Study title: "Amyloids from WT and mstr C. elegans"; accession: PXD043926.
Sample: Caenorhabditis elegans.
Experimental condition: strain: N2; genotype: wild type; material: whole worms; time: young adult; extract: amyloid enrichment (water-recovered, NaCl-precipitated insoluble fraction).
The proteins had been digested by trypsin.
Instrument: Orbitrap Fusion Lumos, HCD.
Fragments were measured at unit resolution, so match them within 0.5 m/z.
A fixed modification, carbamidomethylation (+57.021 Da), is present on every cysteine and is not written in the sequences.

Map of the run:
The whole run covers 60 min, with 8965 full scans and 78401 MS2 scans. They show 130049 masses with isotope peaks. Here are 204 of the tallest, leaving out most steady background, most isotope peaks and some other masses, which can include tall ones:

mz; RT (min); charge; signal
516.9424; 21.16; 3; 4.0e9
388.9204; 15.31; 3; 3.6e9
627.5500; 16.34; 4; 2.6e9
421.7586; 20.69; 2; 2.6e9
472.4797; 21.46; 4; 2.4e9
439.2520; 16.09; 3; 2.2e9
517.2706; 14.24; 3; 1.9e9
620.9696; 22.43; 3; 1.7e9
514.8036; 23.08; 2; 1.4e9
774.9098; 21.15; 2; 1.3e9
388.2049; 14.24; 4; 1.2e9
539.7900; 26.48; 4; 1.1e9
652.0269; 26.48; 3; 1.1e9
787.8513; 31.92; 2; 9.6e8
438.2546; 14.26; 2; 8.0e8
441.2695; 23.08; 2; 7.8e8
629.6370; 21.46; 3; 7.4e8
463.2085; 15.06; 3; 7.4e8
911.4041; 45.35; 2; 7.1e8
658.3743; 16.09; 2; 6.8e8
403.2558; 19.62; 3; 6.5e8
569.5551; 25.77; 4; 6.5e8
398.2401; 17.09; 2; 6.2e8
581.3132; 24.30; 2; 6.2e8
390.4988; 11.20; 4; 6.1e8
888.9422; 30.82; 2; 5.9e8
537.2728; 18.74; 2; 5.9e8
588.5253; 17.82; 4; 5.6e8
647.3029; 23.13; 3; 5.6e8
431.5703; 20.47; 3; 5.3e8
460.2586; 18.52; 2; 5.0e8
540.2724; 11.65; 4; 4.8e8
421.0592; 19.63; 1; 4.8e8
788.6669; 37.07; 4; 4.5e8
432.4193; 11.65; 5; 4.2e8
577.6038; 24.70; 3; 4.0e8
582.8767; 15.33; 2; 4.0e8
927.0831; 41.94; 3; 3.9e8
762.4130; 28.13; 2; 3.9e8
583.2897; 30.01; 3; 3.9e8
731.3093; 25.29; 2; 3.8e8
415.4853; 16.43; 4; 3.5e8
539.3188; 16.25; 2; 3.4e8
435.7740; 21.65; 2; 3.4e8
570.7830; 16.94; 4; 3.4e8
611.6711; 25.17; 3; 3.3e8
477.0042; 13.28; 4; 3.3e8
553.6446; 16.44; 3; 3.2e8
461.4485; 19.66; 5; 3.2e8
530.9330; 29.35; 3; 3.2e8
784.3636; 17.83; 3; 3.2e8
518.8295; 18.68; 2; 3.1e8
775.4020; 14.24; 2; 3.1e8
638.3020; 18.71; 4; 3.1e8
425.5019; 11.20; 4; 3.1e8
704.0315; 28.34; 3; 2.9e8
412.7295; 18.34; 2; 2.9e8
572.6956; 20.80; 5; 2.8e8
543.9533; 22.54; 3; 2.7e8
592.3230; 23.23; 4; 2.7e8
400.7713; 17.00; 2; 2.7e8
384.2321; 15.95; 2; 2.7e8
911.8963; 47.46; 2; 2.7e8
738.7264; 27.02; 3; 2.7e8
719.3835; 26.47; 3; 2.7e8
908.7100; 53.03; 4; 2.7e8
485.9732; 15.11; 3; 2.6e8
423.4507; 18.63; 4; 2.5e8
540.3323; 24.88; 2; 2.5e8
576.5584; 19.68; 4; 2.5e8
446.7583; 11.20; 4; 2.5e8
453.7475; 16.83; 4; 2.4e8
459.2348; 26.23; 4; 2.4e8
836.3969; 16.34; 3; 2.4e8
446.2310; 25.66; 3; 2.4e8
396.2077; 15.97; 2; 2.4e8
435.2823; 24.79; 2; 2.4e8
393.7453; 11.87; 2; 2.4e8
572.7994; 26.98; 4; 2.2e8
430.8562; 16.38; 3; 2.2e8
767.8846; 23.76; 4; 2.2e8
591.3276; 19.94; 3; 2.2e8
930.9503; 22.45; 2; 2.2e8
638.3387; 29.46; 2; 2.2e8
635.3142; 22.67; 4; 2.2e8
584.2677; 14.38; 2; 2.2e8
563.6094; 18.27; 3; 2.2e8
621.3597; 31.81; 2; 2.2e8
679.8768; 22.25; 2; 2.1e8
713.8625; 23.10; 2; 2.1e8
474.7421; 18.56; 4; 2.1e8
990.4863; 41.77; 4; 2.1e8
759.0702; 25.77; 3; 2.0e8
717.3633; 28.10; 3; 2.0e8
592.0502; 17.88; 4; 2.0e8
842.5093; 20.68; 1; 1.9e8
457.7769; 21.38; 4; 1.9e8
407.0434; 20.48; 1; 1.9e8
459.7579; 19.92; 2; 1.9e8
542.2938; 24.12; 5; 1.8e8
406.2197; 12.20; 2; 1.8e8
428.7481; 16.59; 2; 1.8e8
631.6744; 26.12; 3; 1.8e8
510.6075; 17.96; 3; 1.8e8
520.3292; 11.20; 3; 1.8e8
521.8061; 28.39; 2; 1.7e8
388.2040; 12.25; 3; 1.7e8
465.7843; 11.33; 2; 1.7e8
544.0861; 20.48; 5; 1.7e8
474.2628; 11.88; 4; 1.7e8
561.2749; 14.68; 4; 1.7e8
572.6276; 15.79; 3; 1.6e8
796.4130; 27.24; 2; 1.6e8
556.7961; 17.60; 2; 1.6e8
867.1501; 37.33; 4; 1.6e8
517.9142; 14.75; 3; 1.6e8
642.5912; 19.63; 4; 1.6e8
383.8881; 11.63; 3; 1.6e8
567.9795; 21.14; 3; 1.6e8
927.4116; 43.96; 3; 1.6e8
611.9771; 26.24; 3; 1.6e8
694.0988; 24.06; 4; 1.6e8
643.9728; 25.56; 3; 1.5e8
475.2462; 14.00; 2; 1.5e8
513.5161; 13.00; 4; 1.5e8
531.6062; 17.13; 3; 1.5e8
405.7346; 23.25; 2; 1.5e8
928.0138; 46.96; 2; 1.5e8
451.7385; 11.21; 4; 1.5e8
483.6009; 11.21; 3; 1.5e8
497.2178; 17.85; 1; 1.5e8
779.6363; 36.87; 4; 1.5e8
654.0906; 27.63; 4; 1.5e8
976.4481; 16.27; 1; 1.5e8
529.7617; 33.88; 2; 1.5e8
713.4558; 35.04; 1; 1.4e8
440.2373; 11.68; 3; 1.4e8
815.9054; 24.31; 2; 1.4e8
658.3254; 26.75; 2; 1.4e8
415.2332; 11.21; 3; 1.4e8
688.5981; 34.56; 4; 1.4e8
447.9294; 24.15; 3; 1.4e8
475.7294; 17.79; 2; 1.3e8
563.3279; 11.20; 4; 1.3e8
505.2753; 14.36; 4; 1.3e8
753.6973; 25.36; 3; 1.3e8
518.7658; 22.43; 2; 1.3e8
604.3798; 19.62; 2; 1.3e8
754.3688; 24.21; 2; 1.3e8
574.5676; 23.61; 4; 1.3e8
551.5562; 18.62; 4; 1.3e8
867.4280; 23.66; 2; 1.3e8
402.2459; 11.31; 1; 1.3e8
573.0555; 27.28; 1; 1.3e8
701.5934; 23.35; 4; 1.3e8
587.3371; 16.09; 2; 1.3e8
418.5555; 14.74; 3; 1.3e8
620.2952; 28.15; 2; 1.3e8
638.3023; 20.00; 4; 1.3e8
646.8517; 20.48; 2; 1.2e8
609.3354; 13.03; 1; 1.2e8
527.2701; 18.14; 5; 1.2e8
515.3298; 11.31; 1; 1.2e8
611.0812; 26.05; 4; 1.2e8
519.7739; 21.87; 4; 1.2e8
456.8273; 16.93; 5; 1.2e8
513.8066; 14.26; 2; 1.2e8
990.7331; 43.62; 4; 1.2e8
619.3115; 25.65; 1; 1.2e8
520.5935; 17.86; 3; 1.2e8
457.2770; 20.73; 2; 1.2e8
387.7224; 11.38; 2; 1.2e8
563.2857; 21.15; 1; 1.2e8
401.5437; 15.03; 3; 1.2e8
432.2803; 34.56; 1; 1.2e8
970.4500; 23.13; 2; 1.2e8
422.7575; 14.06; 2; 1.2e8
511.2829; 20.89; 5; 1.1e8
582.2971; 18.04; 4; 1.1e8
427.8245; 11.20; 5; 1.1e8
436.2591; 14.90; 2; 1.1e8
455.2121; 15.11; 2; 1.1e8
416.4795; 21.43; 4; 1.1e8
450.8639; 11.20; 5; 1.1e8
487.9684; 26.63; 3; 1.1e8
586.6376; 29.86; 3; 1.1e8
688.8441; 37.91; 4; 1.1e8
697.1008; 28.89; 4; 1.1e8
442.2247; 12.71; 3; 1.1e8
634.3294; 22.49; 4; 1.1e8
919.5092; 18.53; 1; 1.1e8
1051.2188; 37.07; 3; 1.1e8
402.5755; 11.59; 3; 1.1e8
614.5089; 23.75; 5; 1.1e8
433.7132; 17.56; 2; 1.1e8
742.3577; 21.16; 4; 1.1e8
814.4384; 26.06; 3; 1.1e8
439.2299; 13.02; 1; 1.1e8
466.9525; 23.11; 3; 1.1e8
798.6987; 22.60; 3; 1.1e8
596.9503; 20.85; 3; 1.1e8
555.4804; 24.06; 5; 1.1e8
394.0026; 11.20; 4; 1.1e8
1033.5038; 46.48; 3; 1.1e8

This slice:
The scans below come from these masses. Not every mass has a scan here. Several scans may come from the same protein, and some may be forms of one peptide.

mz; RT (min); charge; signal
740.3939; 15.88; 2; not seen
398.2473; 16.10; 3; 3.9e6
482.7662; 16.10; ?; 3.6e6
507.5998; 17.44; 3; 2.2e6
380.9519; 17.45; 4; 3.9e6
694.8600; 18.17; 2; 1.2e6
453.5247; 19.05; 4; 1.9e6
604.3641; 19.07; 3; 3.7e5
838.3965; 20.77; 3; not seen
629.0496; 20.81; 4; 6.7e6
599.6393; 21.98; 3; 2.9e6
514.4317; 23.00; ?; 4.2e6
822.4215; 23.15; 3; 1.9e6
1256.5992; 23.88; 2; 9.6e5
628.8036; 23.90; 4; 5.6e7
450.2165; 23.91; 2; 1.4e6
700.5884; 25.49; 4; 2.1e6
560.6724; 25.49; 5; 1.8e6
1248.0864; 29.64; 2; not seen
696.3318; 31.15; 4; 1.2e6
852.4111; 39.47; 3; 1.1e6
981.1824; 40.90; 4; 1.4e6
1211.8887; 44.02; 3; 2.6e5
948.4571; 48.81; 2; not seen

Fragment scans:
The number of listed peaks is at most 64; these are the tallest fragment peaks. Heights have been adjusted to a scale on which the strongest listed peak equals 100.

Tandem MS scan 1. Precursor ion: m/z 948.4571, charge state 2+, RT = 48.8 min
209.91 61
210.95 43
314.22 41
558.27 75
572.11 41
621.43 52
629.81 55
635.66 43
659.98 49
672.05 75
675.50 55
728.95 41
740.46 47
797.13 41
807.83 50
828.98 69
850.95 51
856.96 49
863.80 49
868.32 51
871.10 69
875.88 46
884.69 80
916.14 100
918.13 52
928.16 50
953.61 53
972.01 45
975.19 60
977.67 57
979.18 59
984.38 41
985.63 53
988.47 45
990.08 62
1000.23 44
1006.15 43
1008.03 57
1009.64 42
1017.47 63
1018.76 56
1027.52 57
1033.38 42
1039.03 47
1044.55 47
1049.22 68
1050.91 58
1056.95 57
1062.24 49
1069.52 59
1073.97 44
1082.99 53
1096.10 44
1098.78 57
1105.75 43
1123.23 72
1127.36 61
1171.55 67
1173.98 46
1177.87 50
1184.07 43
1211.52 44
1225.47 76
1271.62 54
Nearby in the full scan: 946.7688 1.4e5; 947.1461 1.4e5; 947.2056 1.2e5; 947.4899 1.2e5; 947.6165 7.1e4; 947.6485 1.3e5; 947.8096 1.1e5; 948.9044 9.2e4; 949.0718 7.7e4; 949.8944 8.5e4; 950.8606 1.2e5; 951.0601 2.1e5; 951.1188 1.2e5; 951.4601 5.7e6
Putative peptide: not identified

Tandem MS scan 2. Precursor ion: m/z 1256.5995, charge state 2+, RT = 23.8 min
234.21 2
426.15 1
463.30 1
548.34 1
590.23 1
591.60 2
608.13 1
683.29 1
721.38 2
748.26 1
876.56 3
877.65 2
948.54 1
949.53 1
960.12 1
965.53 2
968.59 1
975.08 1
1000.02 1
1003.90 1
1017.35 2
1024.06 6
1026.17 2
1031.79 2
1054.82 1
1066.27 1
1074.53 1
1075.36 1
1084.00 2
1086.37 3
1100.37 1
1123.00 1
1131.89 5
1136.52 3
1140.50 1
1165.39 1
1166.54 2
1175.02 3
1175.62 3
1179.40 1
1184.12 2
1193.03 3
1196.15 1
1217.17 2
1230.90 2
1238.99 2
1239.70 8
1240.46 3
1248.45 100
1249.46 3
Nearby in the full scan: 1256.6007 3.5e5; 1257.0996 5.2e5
Putative peptide: QLTHQLEDAEERADQAENSLSK (0.99)
Peak assignments:
ion	m/z
y(8)	876.56
y(8) 13C	877.65
b(8)	965.53
prec-NH3 2+	1248.45

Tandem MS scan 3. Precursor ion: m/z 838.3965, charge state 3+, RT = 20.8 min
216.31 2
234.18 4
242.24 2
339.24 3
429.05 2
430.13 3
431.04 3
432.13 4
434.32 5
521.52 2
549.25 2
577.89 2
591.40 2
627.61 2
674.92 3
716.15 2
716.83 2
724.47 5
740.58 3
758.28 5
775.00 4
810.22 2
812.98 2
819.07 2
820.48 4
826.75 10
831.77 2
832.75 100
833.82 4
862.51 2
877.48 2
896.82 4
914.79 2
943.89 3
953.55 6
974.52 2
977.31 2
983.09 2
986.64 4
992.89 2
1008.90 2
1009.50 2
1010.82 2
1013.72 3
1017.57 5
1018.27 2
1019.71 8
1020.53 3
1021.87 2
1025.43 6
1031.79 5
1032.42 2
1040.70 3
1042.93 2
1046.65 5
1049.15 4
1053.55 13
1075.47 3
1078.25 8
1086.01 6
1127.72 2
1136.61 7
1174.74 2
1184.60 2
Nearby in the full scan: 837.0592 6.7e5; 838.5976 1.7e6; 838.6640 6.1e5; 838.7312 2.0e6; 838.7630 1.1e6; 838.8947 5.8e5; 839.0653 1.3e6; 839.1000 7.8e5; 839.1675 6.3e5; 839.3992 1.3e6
Putative peptide: QLTHQLEDAEERADQAEN(+0.98)SLSK (0.95)
Peak assignments:
ion	m/z
y(2)	234.18
y(4)	434.32
y(12) 2+	674.92
y(14) 2+	775.00
y(16) 2+	896.82
y(17) 2+	953.55
b(17) 2+	983.09
y(18) 2+	1017.57
b(9)-NH3	1019.71
b(9)-NH3 13C	1020.53
b(18) 2+	1040.70
y(19) 2+	1086.01
y(20) 2+	1136.61

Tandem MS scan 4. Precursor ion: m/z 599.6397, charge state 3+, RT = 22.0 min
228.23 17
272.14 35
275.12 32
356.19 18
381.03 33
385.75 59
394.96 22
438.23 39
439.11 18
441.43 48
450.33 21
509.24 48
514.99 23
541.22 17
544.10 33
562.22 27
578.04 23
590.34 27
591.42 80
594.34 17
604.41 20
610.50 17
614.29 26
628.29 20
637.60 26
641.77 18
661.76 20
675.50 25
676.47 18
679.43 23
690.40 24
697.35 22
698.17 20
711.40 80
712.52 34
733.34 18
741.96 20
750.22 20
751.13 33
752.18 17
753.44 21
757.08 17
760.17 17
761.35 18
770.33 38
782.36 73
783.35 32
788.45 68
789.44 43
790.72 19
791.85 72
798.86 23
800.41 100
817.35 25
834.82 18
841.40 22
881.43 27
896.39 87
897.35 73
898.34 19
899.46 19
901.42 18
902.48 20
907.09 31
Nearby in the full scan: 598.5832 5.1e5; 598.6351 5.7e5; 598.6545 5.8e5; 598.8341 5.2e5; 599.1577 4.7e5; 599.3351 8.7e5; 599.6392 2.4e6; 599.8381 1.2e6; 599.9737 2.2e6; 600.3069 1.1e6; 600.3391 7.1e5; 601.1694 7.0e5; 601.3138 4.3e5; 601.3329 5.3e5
Putative peptide: VVVKDSCINAICYGAK (0.99)
Peak assignments:
ion	m/z
y(3)	275.12
y(6) 2+	356.19
y(4)	438.23
b(5)	541.22
b(10) 2+	544.10
b(6)	628.29
y(6)	711.40
y(6) 13C	712.52
b(7)-H2O	770.33
y(7)	782.36
y(7) 13C	783.35
b(7)	788.45
b(7) 13C	789.44
y(8)	896.39
b(8)	901.42

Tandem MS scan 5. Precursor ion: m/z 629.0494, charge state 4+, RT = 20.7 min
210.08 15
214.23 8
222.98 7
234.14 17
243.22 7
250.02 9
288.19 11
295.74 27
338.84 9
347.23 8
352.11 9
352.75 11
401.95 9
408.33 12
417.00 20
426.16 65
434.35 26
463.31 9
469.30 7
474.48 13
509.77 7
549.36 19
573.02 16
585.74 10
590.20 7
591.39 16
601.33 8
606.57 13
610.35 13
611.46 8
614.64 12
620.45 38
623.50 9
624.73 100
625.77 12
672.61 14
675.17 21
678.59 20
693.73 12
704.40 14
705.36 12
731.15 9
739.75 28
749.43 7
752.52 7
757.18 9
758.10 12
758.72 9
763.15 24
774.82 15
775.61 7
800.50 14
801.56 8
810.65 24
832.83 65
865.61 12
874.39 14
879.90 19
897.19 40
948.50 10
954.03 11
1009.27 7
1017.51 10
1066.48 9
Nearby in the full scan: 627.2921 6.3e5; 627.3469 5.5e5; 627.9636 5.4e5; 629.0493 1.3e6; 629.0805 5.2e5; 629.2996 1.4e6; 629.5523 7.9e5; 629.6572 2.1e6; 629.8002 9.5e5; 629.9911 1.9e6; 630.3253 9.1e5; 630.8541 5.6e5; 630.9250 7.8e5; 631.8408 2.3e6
Same neutral mass as scan 3, in a different charge state and at about the same time. Recurring here: scan 3's y(2), y(4), y(12) 2+, y(14) 2+, y(16) 2+ and y(18) 2+.
Putative peptide: QLTHQLEDAEERADQAEN(+0.98)SLSK (0.98)
Peak assignments:
ion	m/z
a(2)	214.23
y(2)	234.14
y(3)	347.23
b(7) 2+	426.16
y(4)	434.35
b(4)-NH3	463.31
y(5)	549.36
b(5)-H2O	590.20
b(5)-NH3	591.39
y(11) 2+	610.35
prec-H2O 4+	624.73
y(12) 2+	675.17
b(6)-NH3	704.40
y(13) 2+	739.75
y(7)	749.43
y(14) 2+	774.82
y(15) 2+	832.83
y(16) 2+	897.19
b(8)-NH3	948.50
y(18) 2+	1017.51

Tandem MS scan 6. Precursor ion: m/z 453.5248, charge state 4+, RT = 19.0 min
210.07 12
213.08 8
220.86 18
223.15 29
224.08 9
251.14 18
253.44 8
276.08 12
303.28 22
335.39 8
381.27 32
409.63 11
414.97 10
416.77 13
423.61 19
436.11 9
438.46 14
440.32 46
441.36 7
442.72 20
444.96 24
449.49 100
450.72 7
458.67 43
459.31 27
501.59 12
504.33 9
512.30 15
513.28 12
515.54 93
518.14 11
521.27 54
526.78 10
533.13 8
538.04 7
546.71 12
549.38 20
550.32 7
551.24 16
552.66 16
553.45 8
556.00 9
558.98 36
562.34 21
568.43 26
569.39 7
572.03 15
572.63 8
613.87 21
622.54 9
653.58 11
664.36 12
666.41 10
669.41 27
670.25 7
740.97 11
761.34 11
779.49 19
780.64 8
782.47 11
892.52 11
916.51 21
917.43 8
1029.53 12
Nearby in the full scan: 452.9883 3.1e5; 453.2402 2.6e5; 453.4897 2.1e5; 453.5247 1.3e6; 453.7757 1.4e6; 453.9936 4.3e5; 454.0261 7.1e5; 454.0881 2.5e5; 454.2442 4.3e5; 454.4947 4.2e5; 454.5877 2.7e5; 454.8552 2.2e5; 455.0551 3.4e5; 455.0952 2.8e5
Putative peptide: HIVRPLEALLTQHKR (0.99)
Peak assignments:
ion	m/z
y(3) 2+	220.86
a(2)	223.15
b(2)	251.14
y(2)	303.28
y(5) 2+	335.39
b(7) 2+	423.61
y(3)	440.32
y(3) 13C	441.36
b(9) 2+	515.54
y(13) 3+	521.27
y(14) 3+	558.98
y(4)	568.43
y(4) 13C	569.39
b(10) 2+	572.03
b(11) 2+	622.54
y(11) 2+	653.58
y(5)	669.41
y(5) 13C	670.25
y(6)	782.47
b(8)	916.51
b(8) 13C	917.43

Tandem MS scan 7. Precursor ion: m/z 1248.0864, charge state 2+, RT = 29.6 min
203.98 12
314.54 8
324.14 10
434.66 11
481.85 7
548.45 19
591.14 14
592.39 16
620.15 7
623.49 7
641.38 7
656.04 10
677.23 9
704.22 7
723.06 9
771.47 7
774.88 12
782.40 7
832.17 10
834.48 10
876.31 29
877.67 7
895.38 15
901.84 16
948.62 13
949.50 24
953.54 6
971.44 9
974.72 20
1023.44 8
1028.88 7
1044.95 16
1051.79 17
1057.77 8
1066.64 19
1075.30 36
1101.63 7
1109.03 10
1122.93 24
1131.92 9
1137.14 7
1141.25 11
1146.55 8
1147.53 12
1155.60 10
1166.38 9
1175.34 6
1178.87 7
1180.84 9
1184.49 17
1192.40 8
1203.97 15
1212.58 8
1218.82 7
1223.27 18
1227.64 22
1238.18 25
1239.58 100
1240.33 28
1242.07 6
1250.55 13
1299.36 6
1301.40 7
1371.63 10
Putative peptide: (-17.03)-QLTHQLEDAEERADQAENSLSK (0.99)
Peak assignments:
ion	m/z
y(5)	548.45
b(5)	591.14
y(6)	677.23
b(6)	704.22
y(15) 2+	832.17
y(8)	876.31
b(8)	948.62
b(19) 2+	1075.30
y(11)	1218.82

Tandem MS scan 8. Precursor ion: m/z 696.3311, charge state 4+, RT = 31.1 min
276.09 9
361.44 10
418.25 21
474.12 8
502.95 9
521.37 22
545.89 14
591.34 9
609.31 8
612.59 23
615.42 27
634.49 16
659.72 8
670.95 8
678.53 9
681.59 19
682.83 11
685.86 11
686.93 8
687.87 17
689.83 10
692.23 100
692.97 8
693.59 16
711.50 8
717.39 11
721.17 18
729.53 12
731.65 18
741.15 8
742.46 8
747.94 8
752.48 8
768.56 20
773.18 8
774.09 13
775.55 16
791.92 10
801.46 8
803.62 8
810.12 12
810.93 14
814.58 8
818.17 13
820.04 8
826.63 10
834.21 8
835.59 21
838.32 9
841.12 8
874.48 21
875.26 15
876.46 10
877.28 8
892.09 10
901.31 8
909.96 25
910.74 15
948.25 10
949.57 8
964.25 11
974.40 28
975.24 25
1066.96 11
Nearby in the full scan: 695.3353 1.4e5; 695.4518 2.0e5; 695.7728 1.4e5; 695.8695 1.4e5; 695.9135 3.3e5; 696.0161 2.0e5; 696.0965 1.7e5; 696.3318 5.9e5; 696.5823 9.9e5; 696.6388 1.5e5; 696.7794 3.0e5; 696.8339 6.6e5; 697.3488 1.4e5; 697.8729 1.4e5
Putative peptide: (-17.03)-QLTHQLEDAEERADQAENSLSKMR (0.99)
Peak assignments:
ion	m/z
y(6) 2+	361.44
y(4)	521.37
y(14) 3+	545.89
b(5)	591.34
y(16) 3+	612.59
y(5)	634.49
prec-H2O 4+	692.23
b(12) 2+ or b(19) 3+	717.39
y(19) 3+	731.65
b(14)-H2O 2+	801.46
y(14) 2+	818.17
y(21) 3+	820.04
y(7)	835.59
b(15) 2+	874.48
b(16) 2+	909.96
b(17) 2+	974.40

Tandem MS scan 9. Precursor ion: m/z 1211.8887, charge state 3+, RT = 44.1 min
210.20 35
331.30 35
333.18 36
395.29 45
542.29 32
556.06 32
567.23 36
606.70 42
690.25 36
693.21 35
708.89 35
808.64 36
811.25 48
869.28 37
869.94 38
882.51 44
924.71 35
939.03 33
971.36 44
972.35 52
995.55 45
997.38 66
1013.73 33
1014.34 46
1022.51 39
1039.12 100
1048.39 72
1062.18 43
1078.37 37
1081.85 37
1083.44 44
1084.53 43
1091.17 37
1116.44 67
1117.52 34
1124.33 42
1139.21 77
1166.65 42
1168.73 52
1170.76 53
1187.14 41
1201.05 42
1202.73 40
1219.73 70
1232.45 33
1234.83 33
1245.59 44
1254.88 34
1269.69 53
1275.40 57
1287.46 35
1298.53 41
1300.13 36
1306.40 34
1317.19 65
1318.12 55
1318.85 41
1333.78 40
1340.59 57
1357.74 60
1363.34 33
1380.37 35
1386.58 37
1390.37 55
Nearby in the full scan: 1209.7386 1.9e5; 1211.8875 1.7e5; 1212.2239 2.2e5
Putative peptide: TVYENKFIEYDPAQQMGIFNCICESGTYVR as its M+1 isotope (0.80)
Peak assignments:
ion	m/z
y(7)	811.25
b(7)	882.51
y(8)	971.36
b(8)	995.55
y(19) 2+	1116.44
b(21) 2+	1275.40

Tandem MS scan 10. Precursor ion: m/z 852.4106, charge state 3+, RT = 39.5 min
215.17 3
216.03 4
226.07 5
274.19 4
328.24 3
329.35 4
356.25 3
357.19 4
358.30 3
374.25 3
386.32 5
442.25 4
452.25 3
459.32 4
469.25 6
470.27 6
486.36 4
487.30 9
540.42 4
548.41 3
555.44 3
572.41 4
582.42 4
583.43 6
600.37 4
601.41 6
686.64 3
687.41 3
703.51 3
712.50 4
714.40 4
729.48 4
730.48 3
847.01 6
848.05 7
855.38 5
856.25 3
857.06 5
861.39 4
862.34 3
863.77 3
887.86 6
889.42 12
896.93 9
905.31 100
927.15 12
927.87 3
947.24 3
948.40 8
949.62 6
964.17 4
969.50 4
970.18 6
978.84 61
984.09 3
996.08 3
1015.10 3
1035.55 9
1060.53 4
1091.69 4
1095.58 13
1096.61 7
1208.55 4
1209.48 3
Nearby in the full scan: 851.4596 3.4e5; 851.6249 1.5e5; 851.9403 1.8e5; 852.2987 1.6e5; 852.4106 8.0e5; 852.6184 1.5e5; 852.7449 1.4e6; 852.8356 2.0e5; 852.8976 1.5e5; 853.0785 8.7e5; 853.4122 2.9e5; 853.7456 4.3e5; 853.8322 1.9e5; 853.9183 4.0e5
Putative peptide: TGTNLLFPQCSQIFCTFHERV (0.99)
Peak assignments:
ion	m/z
y(2)	274.19
b(4)-H2O	356.25
b(4)-NH3	357.19
b(4)	374.25
b(5)-NH3	470.27
b(5)	487.30
y(4)	540.42
b(6)-H2O	582.42
b(6)	600.37
y(5)	687.41
y(11) 2+	712.50
b(7)-H2O	729.48
y(14) 2+	905.31
y(7)	948.40
y(15) 2+	978.84
y(17) 2+	1091.69
y(8)	1095.58
y(8) 13C	1096.61
y(9)	1208.55
y(9) 13C	1209.48

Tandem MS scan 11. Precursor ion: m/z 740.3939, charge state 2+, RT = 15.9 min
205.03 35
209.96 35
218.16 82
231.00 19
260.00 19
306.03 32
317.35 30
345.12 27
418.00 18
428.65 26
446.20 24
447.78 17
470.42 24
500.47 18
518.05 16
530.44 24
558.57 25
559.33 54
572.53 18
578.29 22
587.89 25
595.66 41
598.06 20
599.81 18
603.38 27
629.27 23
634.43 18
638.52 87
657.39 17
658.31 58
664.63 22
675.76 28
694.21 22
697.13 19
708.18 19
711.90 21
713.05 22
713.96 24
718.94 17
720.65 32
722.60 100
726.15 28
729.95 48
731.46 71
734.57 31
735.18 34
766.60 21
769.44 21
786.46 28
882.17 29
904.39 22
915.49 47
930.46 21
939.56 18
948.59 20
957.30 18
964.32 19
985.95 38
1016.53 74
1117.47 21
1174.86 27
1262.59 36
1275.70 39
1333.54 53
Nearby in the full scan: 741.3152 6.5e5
Putative peptide: GFTGTTEQVNKVAK (0.99)
Peak assignments:
ion	m/z
b(2)	205.03
y(2)	218.16
b(3)	306.03
y(3)	317.35
b(4)-H2O	345.12
b(5)-H2O	446.20
y(5)	559.33
y(11) 2+	587.89
y(12) 2+	638.52
y(6)	658.31
b(7)	694.21
y(13) 2+	711.90
prec-H2O 2+	731.46
y(7)-NH3	769.44
y(7)	786.46
b(9)-NH3	904.39
y(8)	915.49
y(9)	1016.53
y(10)	1117.47
b(12)	1262.59
y(12)	1275.70
b(13)	1333.54

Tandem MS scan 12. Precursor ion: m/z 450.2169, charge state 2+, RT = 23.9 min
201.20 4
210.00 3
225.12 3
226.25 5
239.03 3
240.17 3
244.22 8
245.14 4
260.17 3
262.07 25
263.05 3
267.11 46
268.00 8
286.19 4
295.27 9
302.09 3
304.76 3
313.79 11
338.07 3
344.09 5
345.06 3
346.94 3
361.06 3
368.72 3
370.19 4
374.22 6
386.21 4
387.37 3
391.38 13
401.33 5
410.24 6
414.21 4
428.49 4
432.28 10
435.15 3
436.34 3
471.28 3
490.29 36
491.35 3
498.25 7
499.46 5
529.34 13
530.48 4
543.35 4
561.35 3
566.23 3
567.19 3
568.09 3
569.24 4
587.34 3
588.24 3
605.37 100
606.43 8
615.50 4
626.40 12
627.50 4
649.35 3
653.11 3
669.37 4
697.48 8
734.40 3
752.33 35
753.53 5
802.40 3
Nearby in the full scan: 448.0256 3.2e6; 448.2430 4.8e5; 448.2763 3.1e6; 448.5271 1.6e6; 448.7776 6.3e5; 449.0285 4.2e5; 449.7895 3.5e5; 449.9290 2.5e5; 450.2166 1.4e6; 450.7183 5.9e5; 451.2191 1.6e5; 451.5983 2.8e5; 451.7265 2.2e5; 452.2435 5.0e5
Putative peptide: FFDVESR (0.85)
Peak assignments:
ion	m/z
y(2)-H2O	244.22
y(2)	262.07
a(2)	267.11
b(2)	295.27
y(3)-NH3	374.22
y(3)	391.38
b(3)	410.24
y(4)	490.29
y(5)-H2O	587.34
y(5)	605.37
y(5) 13C	606.43
y(6)-H2O	734.40
y(6)	752.33
y(6) 13C	753.53

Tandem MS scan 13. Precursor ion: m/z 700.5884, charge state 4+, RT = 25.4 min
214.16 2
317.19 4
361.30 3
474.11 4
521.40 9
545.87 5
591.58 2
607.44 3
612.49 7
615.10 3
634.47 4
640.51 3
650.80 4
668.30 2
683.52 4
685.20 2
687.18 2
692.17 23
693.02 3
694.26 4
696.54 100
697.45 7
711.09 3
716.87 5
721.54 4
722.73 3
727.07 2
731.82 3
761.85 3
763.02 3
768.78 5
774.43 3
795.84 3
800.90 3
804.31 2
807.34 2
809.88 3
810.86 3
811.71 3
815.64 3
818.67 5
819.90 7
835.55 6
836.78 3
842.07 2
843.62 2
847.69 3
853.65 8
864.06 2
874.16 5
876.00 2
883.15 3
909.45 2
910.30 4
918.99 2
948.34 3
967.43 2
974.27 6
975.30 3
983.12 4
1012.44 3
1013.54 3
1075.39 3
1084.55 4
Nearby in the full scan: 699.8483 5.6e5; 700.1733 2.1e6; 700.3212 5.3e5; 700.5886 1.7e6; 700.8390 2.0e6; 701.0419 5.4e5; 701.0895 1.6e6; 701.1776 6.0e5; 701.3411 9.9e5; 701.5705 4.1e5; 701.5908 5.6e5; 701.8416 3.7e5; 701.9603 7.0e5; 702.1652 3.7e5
Relative to scan 8, this peptide measures about 17.03 Da heavier. The peaks in common include that scan's y(4), y(5) and y(7). Moved by the same mass, divided by the ion's charge: that scan's b(17) 2+ to 983.12.
Putative peptide: QLTHQLEDAEERADQAENSLSKMR (0.99)
Peak assignments:
ion	m/z
y(4)	521.40
y(5)	634.47
prec-H2O 4+	696.54
y(7)	835.55
b(17) 2+	983.12

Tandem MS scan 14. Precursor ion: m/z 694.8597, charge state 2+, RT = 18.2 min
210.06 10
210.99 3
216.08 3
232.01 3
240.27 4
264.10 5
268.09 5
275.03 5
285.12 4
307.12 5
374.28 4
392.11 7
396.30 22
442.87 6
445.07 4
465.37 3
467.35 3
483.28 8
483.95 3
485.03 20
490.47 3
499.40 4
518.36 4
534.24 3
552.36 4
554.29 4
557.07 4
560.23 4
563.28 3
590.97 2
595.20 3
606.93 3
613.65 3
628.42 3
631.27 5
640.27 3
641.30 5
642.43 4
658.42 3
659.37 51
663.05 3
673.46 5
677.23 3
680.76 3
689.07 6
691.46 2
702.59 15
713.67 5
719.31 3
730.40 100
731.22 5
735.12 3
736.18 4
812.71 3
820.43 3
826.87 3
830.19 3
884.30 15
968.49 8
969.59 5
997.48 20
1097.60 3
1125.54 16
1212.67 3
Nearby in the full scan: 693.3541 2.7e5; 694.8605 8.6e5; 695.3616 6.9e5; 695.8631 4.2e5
Putative peptide: SRASASVAPGLQSSA (0.99)
Peak assignments:
ion	m/z
a(2)	216.08
y(3)	264.10
y(4)	392.11
b(6)	560.23
y(7)	659.37
y(8)	730.40
y(8) 13C	731.22
b(10)	884.30
b(11)	997.48
a(12)	1097.60
b(12)	1125.54
b(13)	1212.67

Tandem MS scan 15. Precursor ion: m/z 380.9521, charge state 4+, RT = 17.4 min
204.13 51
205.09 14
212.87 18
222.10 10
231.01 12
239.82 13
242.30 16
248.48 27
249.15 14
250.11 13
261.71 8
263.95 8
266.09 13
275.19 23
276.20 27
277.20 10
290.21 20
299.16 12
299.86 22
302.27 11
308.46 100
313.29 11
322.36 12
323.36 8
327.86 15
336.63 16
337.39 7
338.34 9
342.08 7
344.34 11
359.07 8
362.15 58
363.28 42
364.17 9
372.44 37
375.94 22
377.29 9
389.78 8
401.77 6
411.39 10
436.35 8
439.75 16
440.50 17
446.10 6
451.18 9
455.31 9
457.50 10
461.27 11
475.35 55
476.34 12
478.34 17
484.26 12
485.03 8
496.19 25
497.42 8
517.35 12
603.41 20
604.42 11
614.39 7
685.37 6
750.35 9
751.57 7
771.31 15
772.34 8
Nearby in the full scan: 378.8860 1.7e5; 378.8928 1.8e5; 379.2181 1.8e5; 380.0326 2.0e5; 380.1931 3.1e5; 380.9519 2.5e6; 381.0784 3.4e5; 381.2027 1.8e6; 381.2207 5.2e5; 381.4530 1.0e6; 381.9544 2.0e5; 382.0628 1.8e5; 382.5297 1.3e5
Putative peptide: HKDDFGAFKLSAGK (0.99)
Peak assignments:
ion	m/z
y(2)	204.13
b(2)	266.09
y(3)	275.19
b(5) 2+	322.36
y(4)	362.15
y(7) 2+	375.94
y(8) 2+	411.39
y(9) 2+	439.75
y(5)	475.35
y(5) 13C	476.34
b(4)	496.19
y(6)	603.41
y(6) 13C	604.42
y(7)	750.35
b(7)	771.31
b(7) 13C	772.34

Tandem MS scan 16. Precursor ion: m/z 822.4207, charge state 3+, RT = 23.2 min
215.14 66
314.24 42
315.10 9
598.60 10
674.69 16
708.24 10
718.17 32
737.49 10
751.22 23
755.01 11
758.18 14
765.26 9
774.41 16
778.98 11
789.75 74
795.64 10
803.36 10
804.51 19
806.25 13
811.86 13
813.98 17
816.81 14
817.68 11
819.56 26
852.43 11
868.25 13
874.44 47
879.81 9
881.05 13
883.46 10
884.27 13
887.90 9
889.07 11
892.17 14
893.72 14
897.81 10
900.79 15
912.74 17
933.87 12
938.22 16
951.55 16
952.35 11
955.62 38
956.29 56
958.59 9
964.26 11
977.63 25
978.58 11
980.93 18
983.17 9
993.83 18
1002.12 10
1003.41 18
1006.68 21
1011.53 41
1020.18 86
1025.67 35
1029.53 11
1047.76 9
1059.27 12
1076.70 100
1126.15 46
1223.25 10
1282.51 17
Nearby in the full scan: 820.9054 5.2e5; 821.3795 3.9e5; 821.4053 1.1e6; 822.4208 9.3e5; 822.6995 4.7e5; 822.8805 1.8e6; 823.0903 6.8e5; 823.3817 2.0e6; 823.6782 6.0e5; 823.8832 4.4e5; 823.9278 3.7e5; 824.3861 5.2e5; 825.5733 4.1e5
Putative peptide: TLVIQYTVKHEQGIDCGGGYVK (0.90)
Peak assignments:
ion	m/z
b(2)	215.14
b(3)	314.24
y(19) 3+ or b(6)	718.17
y(20) 3+	751.22
y(14) 2+	774.41
b(14) 2+	806.25
prec-H2O 3+	816.81
b(7)	819.56
y(16) 2+	874.44
y(17) 2+	956.29
y(18) 2+	1020.18
y(10)	1025.67
y(19) 2+	1076.70
y(20) 2+	1126.15
y(12)	1282.51

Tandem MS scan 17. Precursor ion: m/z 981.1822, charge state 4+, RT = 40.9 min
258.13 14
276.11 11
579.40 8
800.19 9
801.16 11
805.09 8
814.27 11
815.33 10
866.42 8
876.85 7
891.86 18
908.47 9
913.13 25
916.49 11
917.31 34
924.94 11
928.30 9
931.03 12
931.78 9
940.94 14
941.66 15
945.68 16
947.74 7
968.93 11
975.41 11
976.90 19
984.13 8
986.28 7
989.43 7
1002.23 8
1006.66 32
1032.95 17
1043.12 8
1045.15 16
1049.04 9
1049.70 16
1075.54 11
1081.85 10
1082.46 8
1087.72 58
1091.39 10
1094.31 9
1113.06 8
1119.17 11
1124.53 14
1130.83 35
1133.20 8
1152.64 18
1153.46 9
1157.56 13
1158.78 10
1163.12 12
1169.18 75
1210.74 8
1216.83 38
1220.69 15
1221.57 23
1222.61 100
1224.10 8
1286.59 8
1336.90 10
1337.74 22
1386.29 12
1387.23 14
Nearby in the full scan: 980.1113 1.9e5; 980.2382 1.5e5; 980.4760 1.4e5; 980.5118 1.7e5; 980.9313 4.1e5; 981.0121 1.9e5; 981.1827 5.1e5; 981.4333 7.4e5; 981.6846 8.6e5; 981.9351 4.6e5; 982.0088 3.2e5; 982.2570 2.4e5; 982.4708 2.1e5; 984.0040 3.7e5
Putative peptide: SGICDENENMVTMHDVLDAQYLLDTQKDESYMR as its M+1 isotope (0.70); SGICDENEN(+0.98)MVTMHDVLDAQYLLDTQKDESYMR (0.10); SGICDEN(+0.98)ENMVTMHDVLDAQYLLDTQKDESYMR (0.05)
A deamidated peptide is hard to tell from a heavier isotope of the unmodified one.
Peak assignments (first sequence):
ion	m/z
b(3)	258.13
y(9) 2+	579.40
y(6)	800.19
y(20) 3+	814.27
b(16) 2+	917.31
y(7)	928.30
y(15) 2+	931.03
b(9)-NH3	1002.23
y(17) 2+	1045.15
b(20) 2+	1130.83
y(9)	1157.56
y(20) 2+	1220.69
y(21) 2+	1286.59
y(22) 2+	1336.90
y(23) 2+	1386.29

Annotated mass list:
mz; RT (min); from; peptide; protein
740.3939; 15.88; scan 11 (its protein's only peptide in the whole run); GFTGTTEQVNKVAK; sco-1 (rests on one peptide)
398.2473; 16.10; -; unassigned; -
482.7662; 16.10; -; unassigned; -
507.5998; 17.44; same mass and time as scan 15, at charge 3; HKDDFGAFKLSAGK; crt-1
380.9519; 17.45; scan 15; HKDDFGAFKLSAGK; crt-1
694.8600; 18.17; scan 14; SRASASVAPGLQSSA; unc-54
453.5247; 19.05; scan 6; HIVRPLEALLTQHKR; dkc-1
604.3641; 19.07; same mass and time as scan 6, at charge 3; HIVRPLEALLTQHKR; dkc-1
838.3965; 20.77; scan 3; QLTHQLEDAEERADQAEN(+0.98)SLSK; unc-54
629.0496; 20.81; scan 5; QLTHQLEDAEERADQAEN(+0.98)SLSK; unc-54
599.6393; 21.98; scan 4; VVVKDSCINAICYGAK; dkc-1
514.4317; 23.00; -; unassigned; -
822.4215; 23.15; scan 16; TLVIQYTVKHEQGIDCGGGYVK; crt-1
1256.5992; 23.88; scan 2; QLTHQLEDAEERADQAENSLSK; unc-54
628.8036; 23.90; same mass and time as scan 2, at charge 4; QLTHQLEDAEERADQAENSLSK; unc-54
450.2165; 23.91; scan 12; FFDVESR; crt-1
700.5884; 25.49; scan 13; QLTHQLEDAEERADQAENSLSKMR; unc-54
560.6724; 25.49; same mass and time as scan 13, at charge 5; QLTHQLEDAEERADQAENSLSKMR; unc-54
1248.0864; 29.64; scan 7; (-17.03)-QLTHQLEDAEERADQAENSLSK; unc-54
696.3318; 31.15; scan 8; (-17.03)-QLTHQLEDAEERADQAENSLSKMR; unc-54
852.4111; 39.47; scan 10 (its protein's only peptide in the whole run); TGTNLLFPQCSQIFCTFHERV; nspg-14 (rests on one peptide)
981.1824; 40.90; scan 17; SGICDENENMVTMHDVLDAQYLLDTQKDESYMR as its M+1 isotope (uncertain); dkc-1
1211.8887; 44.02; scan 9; TVYENKFIEYDPAQQMGIFNCICESGTYVR as its M+1 isotope (uncertain); dkc-1, if the peptide is right
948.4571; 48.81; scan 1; unassigned; -

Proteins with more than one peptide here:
- Scans 2, 3, 5, 7, 8, 13 and 14: 3 peptides of Myosin-4 (unc-54, P02566). These scans cover residues 1907-1930 and 1933-1947 of its 1963 residues.
- Scans 4, 6 and 17: 3 peptides of Putative H/ACA ribonucleoprotein complex subunit 4 (dkc-1, O17919). These scans cover residues 239-302 of its 445 residues. Scan 9 may belong here too.
- Scans 12, 15 and 16: 3 peptides of Calreticulin (crt-1, P27798). These scans cover residues 37-57 and 86-107 of its 395 residues.